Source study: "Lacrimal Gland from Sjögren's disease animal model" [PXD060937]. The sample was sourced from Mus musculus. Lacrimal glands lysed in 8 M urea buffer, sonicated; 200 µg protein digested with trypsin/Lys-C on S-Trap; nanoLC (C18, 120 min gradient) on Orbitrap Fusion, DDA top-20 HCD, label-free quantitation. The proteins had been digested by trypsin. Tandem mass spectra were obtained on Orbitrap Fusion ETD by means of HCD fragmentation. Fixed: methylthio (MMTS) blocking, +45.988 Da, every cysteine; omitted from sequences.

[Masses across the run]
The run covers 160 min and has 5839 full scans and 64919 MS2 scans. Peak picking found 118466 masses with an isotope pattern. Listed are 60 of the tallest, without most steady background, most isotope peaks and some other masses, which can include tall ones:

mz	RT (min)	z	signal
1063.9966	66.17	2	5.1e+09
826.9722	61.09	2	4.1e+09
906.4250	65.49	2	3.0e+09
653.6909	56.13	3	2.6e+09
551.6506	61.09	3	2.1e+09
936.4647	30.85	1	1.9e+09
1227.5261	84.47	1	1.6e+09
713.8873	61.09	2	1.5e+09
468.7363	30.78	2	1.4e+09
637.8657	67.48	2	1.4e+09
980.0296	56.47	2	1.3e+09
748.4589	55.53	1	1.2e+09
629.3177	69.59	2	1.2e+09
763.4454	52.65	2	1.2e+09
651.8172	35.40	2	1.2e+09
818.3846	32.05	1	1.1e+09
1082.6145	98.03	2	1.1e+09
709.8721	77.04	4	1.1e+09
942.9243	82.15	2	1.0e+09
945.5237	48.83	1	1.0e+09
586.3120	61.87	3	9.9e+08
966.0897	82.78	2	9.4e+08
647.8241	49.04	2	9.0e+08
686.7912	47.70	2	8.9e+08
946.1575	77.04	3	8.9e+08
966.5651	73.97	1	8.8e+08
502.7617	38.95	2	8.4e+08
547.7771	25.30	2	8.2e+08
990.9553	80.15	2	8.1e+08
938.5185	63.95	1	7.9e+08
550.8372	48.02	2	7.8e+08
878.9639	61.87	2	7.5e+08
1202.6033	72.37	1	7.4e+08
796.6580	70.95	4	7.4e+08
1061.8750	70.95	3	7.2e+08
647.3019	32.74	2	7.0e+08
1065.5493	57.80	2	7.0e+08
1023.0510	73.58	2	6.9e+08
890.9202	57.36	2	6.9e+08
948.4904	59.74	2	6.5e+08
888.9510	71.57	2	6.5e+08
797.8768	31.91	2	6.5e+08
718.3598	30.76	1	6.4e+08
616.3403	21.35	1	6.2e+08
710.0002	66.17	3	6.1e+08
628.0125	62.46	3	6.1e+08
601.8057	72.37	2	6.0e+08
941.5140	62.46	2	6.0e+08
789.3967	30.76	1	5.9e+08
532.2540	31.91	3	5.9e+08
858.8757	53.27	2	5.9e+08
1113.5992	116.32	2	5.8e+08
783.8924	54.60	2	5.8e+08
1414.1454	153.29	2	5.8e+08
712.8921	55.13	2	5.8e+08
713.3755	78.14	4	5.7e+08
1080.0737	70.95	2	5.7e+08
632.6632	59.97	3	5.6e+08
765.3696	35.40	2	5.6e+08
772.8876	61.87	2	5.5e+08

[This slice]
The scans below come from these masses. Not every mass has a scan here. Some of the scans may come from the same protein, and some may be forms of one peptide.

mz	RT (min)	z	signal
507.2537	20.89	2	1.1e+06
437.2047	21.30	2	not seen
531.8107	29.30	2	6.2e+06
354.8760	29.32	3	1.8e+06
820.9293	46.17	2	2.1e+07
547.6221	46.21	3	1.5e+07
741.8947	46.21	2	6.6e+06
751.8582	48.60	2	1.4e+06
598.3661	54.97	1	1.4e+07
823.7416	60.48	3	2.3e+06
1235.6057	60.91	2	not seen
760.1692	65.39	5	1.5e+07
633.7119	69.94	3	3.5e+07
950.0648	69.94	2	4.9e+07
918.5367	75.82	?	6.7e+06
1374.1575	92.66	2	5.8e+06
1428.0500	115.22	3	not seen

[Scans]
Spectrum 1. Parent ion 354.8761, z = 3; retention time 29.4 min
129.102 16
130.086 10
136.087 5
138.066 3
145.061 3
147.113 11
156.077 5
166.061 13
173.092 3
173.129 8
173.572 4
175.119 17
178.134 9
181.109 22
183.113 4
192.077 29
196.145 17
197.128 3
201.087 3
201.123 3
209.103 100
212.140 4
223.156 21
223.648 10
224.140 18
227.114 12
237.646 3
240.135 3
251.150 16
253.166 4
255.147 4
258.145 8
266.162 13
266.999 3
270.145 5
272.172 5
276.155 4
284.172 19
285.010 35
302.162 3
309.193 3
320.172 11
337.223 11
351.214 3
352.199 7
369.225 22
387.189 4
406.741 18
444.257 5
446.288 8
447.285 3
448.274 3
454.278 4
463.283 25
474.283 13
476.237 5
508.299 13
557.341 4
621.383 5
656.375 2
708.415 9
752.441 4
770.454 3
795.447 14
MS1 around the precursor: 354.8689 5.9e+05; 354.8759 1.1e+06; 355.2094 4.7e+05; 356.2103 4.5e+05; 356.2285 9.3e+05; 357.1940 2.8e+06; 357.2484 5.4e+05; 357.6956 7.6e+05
Suggested sequence: HLSSIRPPR
Certainty: secure, 99%
Source protein: Staphylococcal nuclease domain-containing protein 1 (Snd1, Q78PY7)
Fragment matches: y1 at 175.119; a2 at 223.156; b2 at 251.150; y2-NH3 at 255.147; y2 at 272.172; y8 3+ at 309.193; b3-H2O at 320.172; y3-H2O at 351.214; y3-NH3 at 352.199; y3 at 369.225; y7 2+ at 406.741; internal SSIR at 444.257; y8-H2O 2+ at 454.278; y8 2+ at 463.283; y4-NH3 at 508.299; y5-NH3 at 621.383; y6-NH3 at 708.415; y7-NH3 at 795.447

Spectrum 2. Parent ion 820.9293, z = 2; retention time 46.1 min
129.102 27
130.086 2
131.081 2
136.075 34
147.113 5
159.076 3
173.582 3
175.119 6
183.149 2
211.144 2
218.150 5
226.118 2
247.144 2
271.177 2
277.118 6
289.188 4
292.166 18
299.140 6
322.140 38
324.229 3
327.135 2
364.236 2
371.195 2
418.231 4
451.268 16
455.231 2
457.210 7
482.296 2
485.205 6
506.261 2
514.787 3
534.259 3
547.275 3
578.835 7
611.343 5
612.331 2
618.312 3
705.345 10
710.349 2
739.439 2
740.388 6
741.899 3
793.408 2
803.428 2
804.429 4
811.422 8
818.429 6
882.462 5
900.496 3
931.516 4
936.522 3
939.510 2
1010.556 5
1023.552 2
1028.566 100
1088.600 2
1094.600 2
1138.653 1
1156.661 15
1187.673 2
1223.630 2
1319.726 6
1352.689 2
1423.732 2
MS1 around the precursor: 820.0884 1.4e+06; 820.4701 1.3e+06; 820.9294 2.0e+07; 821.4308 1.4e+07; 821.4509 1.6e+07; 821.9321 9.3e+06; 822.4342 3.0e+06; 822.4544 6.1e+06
Suggested sequence: SAYYKPLLSAEEAAK
Certainty: secure, 99%
Source protein: Staphylococcal nuclease domain-containing protein 1 (Snd1, Q78PY7)
Fragment matches: y1-H2O at 129.102; y1-NH3 at 130.086; a2 at 131.081; imm Y at 136.075; y1 at 147.113; b2 at 159.076; internal PL-CO at 183.149; internal PL at 211.144; y2 at 218.150; y3-H2O at 271.177; y3 at 289.188; internal YK at 292.166; internal YY-CO at 299.140; b3 at 322.140; internal PLL at 324.229; internal YY at 327.135; y4 at 418.231; internal YYK at 455.231; a4 at 457.210; internal PLLSA at 482.296; b4 at 485.205; y10 2+ at 514.787; y5 at 547.275; y11 2+ at 578.835; internal PLLSAE at 611.343; y6 at 618.312; y7 at 705.345; b6 at 710.349; y13 2+ at 741.899; y8 at 818.429; y9 at 931.516; b8 at 936.522; y10-H2O at 1010.556; b9 at 1023.552; y10 at 1028.566; b10 at 1094.600; y11-H2O at 1138.653; y11 at 1156.661; b11 at 1223.630; y12 at 1319.726; b12 at 1352.689; b13 at 1423.732

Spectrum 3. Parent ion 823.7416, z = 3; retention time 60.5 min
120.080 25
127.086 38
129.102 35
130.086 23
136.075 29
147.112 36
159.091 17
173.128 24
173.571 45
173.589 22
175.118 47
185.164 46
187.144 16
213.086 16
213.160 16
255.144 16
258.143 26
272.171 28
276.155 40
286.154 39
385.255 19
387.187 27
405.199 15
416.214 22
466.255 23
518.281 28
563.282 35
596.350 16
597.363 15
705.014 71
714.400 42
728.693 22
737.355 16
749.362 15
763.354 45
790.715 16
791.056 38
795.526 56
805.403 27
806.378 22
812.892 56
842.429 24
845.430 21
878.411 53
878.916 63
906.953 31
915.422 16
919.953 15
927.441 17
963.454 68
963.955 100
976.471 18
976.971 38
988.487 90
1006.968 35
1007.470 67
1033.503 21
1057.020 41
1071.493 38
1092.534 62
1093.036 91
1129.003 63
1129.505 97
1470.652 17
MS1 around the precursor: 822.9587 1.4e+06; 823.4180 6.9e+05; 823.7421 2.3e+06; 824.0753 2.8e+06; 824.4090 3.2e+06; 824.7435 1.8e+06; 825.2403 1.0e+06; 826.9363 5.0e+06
Suggested sequence: VWAHYEERPVEEVMPVLEEK
Certainty: secure, 99%
Source protein: Staphylococcal nuclease domain-containing protein 1 (Snd1, Q78PY7)
Fragment matches: y1-H2O at 129.102; y1-NH3 at 130.086; imm Y at 136.075; y1 at 147.112; imm W at 159.091; y2-H2O at 258.143; y2 at 276.155; b2 at 286.154; y3-H2O at 387.187; y3 at 405.199; y4 at 518.281; y17 3+ at 705.014; y6 at 714.400; y18 3+ at 728.693; b12 2+ at 763.354; y19 3+ at 790.715; y19 3+ isotope at 791.056; b13 2+ at 812.892; y14 2+ at 842.429; b14 2+ at 878.411; b14 2+ isotope at 878.916; y15 2+ at 906.953; b16 2+ at 976.471; b16 2+ isotope at 976.971; y16 2+ at 988.487; y17 2+ at 1057.020; b8 at 1071.493; y18 2+ at 1092.534; y18 2+ isotope at 1093.036

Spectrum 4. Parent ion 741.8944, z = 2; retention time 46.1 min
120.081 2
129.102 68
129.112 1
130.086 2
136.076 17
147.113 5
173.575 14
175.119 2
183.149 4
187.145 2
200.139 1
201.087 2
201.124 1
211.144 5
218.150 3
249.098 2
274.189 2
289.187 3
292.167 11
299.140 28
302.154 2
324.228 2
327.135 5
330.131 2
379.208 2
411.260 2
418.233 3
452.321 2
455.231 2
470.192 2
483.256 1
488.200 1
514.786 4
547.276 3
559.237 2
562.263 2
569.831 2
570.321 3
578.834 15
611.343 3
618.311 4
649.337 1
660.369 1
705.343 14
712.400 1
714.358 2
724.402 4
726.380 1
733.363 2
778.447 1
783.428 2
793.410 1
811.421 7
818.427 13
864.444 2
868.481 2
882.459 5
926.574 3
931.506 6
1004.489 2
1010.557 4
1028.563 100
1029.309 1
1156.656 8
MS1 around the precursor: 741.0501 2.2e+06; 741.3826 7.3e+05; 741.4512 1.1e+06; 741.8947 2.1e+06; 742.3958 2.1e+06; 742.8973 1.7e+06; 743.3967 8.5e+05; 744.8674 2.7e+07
Compared with scan 2, this peptide measures about 158.07 Da lighter. Shared peaks include that scan's y6, y7, y8, y9, y10, y10 2+, y11 and y11 2+. Shifted by that mass: that scan's b4 to 327.135 (b2 here), b8 to 778.447 (b6 here).
Suggested sequence: YYKPLLSAEEAAK
Certainty: secure, 99%
Source protein: Staphylococcal nuclease domain-containing protein 1 (Snd1, Q78PY7)
Fragment matches: y1-H2O at 129.102; y1-NH3 at 130.086; imm Y at 136.076; y1 at 147.113; internal PL-CO at 183.149; y2-H2O at 200.139; internal AE at 201.087; y2-NH3 at 201.124; internal PL at 211.144; y2 at 218.150; y3 at 289.187; internal YK at 292.167; a2 at 299.140; internal PLL at 324.228; b2 at 327.135; internal AEE at 330.131; internal PLLS at 411.260; y4 at 418.233; b3 at 455.231; y10 2+ at 514.786; y5 at 547.276; y11-H2O 2+ at 569.831; y11-NH3 2+ at 570.321; y11 2+ at 578.834; internal PLLSAE at 611.343; y6 at 618.311; y12 2+ at 660.369; y7 at 705.343; b6 at 778.447; y8 at 818.427; y9 at 931.506; y10-H2O at 1010.557; y10 at 1028.563; y11 at 1156.656

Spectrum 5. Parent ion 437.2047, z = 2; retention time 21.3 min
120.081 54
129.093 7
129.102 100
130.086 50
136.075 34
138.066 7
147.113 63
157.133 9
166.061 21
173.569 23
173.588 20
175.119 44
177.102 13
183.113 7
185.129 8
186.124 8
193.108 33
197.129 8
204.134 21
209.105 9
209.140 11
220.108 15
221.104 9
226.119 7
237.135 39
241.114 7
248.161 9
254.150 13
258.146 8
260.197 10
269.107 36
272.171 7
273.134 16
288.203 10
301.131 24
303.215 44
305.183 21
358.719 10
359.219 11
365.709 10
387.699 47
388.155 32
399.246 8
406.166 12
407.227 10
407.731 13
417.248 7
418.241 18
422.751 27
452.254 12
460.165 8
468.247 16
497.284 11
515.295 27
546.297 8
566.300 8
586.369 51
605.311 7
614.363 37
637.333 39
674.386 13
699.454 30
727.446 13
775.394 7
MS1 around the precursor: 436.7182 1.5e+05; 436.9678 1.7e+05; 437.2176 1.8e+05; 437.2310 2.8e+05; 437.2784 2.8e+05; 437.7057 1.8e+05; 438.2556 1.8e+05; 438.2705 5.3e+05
Suggested sequence: HMHYTGK
Certainty: secure, 98%
Source protein: Peptidyl-prolyl cis-trans isomerase FKBP2 (Fkbp2, P45878)
Fragment matches: y1-H2O at 129.102; y1-NH3 at 130.086; imm Y at 136.075; y1 at 147.113; y2-H2O at 186.124; y2 at 204.134; a2 at 241.114; b2 at 269.107; y3 at 305.183; b3-H2O at 388.155; b3 at 406.166; y4 at 468.247; y5 at 605.311

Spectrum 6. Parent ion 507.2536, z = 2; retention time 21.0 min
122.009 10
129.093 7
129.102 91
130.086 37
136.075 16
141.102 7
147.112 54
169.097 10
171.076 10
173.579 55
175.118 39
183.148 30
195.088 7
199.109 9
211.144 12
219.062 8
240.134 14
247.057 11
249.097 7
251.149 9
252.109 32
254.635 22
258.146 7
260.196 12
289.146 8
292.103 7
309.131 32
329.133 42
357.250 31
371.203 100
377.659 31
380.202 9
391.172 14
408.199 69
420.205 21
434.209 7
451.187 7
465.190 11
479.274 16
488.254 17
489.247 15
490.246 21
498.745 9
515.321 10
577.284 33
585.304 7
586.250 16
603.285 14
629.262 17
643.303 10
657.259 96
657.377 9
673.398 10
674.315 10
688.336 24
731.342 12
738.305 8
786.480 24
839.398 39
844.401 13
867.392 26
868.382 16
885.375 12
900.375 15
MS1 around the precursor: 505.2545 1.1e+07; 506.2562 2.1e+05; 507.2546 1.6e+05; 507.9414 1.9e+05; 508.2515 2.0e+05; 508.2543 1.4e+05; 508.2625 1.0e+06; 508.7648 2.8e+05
Suggested sequence: RVDHCPIK
Certainty: probable, 95%
Source protein: Peptidyl-prolyl cis-trans isomerase FKBP2 (Fkbp2, P45878)
Fragment matches: y1-H2O at 129.102; y1-NH3 at 130.086; y1 at 147.112; b4 2+ at 254.635; y2 at 260.196; b5 2+ at 329.133; y3 at 357.250; b3 at 371.203; b6 2+ at 377.659; b4-H2O at 490.246; prec-NH3 2+ at 498.745; a5 at 629.262; y5 at 643.303; b5 at 657.259; y7-H2O at 839.398; b7 at 867.392

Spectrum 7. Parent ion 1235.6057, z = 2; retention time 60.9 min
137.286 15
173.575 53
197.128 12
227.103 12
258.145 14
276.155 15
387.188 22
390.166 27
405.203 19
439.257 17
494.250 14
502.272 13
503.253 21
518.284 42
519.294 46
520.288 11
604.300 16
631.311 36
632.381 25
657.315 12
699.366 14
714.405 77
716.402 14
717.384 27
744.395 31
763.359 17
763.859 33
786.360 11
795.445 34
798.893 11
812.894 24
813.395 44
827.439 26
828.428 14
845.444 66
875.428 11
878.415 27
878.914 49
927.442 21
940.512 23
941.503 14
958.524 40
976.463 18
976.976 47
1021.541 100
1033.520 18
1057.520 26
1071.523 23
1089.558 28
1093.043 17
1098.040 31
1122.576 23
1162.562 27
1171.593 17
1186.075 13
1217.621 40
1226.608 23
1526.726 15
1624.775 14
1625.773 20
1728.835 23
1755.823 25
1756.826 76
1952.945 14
Suggested sequence: unassigned

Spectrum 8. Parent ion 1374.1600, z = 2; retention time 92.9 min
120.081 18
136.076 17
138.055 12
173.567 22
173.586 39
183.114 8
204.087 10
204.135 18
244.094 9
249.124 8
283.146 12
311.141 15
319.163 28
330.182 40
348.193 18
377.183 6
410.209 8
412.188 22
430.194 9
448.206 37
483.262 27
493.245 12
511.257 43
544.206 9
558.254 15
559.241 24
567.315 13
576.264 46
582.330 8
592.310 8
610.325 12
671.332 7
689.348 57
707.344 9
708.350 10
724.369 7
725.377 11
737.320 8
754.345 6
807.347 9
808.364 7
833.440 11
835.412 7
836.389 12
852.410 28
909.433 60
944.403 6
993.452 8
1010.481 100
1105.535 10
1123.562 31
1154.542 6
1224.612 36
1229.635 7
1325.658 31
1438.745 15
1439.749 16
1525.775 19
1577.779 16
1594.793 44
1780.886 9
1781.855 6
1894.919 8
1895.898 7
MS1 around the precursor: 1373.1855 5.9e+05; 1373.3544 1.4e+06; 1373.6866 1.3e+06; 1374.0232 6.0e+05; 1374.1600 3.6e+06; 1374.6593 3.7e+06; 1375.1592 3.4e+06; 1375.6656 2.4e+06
Suggested sequence: no confident match

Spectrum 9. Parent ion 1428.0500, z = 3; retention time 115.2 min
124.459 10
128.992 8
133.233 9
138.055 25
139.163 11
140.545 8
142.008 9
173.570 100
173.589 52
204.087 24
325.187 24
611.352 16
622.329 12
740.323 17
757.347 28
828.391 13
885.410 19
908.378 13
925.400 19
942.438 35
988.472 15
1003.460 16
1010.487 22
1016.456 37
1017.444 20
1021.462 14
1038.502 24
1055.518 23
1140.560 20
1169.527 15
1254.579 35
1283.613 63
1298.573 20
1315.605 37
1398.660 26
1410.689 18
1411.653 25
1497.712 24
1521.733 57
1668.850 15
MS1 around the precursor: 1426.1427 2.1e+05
Suggested sequence: ISSMVQQHLDDPGLPINPLSMLLNGIVDPAVMGGFANYEK with an M+1 precursor
Certainty: uncertain, 50%
Competing matches: ISSMVQQHLDDPGLPINPLSMLLN(deam)GIVDPAVMGGFANYEK, outside chance, 5%
Source protein: Dedicator of cytokinesis protein 1 (Dock1, Q8BUR4), if the peptide is right
Fragment matches (first sequence): internal PIN at 325.187; b7-NH3 at 757.347; y7 at 828.391; y8 at 885.410; y9 at 1016.456; y11-NH3 at 1169.527; b11 at 1254.579; y12 at 1283.613; y13 at 1398.660; y14 at 1497.712; b14 at 1521.733

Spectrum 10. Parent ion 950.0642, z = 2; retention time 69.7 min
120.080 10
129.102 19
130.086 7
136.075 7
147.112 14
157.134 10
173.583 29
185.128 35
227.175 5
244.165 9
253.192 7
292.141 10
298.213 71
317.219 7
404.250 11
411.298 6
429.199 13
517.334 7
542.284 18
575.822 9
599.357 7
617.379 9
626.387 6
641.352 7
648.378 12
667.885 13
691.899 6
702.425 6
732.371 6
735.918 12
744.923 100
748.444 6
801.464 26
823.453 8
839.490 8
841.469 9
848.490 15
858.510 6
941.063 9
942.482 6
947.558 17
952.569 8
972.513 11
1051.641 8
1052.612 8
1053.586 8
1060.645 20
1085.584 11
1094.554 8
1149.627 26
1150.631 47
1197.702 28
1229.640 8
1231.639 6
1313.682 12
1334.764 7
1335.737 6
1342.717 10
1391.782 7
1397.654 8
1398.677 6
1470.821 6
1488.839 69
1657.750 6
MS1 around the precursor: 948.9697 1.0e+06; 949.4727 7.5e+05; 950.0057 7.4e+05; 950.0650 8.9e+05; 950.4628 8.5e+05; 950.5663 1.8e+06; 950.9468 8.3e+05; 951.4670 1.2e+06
Suggested sequence: ALLLPGHHLVTVMLSGIK
Certainty: secure, 99%
Source protein: Staphylococcal nuclease domain-containing protein 1 (Snd1, Q78PY7)
Fragment matches: y1-H2O at 129.102; y1-NH3 at 130.086; y1 at 147.112; a2 at 157.134; b2 at 185.128; internal LL at 227.175; internal PGH at 292.141; b3 at 298.213; y3 at 317.219; y4 at 404.250; b4 at 411.298; internal PGHH at 429.199; y5 at 517.334; internal PGHHL at 542.284; y11 2+ at 599.357; b12-H2O 2+ at 617.379; b12 2+ at 626.387; internal PGHHLV at 641.352; y6 at 648.378; y12 2+ at 667.885; b13 2+ at 691.899; b7 at 702.425; y14-H2O 2+ at 735.918; y14 2+ at 744.923; b14 2+ at 748.444; y15 2+ at 801.464; b8 at 839.490; y8 at 848.490; prec-H2O 2+ at 941.063; y9 at 947.558; b9 at 952.569; b10 at 1051.641; y10 at 1060.645; y11 at 1197.702; y12 at 1334.764; y13 at 1391.782; y14-H2O at 1470.821; y14 at 1488.839

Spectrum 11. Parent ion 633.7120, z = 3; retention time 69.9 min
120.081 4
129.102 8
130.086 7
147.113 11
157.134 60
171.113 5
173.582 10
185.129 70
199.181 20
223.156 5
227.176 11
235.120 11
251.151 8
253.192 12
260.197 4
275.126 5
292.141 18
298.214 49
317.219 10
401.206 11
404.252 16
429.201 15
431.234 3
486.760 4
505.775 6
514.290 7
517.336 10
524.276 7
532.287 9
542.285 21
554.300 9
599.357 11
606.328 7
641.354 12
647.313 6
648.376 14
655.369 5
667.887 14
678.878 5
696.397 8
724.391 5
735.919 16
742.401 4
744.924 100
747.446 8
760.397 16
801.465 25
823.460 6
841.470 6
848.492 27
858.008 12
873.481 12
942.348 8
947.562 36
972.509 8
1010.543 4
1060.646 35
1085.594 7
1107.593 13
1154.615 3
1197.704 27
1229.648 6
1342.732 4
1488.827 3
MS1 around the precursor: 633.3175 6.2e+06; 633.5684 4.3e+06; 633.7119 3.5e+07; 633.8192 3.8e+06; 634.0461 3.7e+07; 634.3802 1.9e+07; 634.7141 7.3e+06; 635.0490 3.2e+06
Same neutral mass as scan 10, in a different charge state and at about the same time. Recurring here: that scan's y9, y10, y11, y11 2+, y12 2+, y14, y14 2+ and y15 2+.
Suggested sequence: ALLLPGHHLVTVMLSGIK
Certainty: secure, 99%
Source protein: Staphylococcal nuclease domain-containing protein 1 (Snd1, Q78PY7)
Fragment matches: y1-H2O at 129.102; y1-NH3 at 130.086; y1 at 147.113; a2 at 157.134; internal GI at 171.113; b2 at 185.129; internal LL-CO at 199.181; internal HL-CO at 223.156; internal LL at 227.176; internal HL at 251.151; y2 at 260.197; internal HH at 275.126; internal PGH at 292.141; b3 at 298.214; y3 at 317.219; y4 at 404.252; internal PGHH at 429.201; internal VTVM at 431.234; y5 at 517.336; internal PGHHL at 542.285; y11 2+ at 599.357; internal PGHHLV at 641.354; y6 at 648.376; y12 2+ at 667.887; y13 2+ at 696.397; y14-H2O 2+ at 735.919; y14 2+ at 744.924; y7 at 747.446; y15 2+ at 801.465; y8 at 848.492; y16 2+ at 858.008; y9 at 947.562; y10 at 1060.646; y11 at 1197.704; y14 at 1488.827

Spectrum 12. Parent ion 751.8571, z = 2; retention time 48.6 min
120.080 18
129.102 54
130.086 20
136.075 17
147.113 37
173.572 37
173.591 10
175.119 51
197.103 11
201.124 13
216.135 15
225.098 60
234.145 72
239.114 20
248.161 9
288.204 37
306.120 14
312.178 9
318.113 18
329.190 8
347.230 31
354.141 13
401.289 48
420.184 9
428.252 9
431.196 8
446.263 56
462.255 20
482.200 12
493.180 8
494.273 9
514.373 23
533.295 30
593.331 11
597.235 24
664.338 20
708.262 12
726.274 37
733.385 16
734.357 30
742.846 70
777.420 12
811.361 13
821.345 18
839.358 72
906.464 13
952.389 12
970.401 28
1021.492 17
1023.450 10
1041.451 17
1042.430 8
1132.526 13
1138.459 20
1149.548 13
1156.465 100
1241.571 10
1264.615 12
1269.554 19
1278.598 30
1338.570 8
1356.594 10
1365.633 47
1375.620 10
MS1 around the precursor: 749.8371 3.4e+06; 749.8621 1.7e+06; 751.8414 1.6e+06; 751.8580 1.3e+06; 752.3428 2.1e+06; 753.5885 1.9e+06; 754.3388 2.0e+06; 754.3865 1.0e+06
Suggested sequence: HTLDGAACLLNSNK
Certainty: uncertain, 55%
Source protein: MOB-like protein phocein (Mob4, Q6PEB6), if the peptide is right
Fragment matches: y1-H2O at 129.102; y1-NH3 at 130.086; y1 at 147.113; b2 at 239.114; prec-H2O 2+ at 742.846; y12 at 1264.615; b13-H2O at 1338.570; b13 at 1356.594; y13 at 1365.633
Probable second peptide in the scan: HSEQDELMADISK/2 at m/z 751.84, with b2 at 225.098; y2 at 234.145; y3 at 347.230; b3 at 354.141; y4 at 462.255; b4 at 482.200; y5 at 533.295; y7 at 777.420; y8 at 906.464; y9 at 1021.492; y10 at 1149.548

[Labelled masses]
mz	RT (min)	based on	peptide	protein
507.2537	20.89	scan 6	RVDHCPIK	Fkbp2
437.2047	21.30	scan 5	HMHYTGK	Fkbp2
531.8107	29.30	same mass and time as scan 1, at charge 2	HLSSIRPPR	Snd1
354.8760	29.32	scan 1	HLSSIRPPR	Snd1
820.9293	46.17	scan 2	SAYYKPLLSAEEAAK	Snd1
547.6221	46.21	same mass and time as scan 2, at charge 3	SAYYKPLLSAEEAAK	Snd1
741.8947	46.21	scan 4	YYKPLLSAEEAAK	Snd1
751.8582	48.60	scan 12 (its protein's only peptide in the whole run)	HTLDGAACLLNSNK (uncertain)	Mob4, if the peptide is right (rests on one peptide)
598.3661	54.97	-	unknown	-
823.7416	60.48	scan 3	VWAHYEERPVEEVMPVLEEK	Snd1
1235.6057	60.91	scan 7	unknown	-
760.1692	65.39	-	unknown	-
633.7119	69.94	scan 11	ALLLPGHHLVTVMLSGIK	Snd1
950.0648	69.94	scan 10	ALLLPGHHLVTVMLSGIK	Snd1
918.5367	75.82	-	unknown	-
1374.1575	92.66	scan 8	unknown	-
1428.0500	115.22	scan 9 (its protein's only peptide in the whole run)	ISSMVQQHLDDPGLPINPLSMLLNGIVDPAVMGGFANYEK with an M+1 precursor (uncertain)	Dock1, if the peptide is right (rests on one peptide)

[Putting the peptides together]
- Scans 1, 2, 3, 4, 10 and 11: 5 peptides of Staphylococcal nuclease domain-containing protein 1 (Snd1, Q78PY7). These scans cover residues 210-227, 369-377, 637-651 and 657-676 of its 910 residues.
- Scans 5 and 6: 2 peptides of Peptidyl-prolyl cis-trans isomerase FKBP2 (Fkbp2, P45878). These scans cover residues 36-43 and 51-57 of its 140 residues.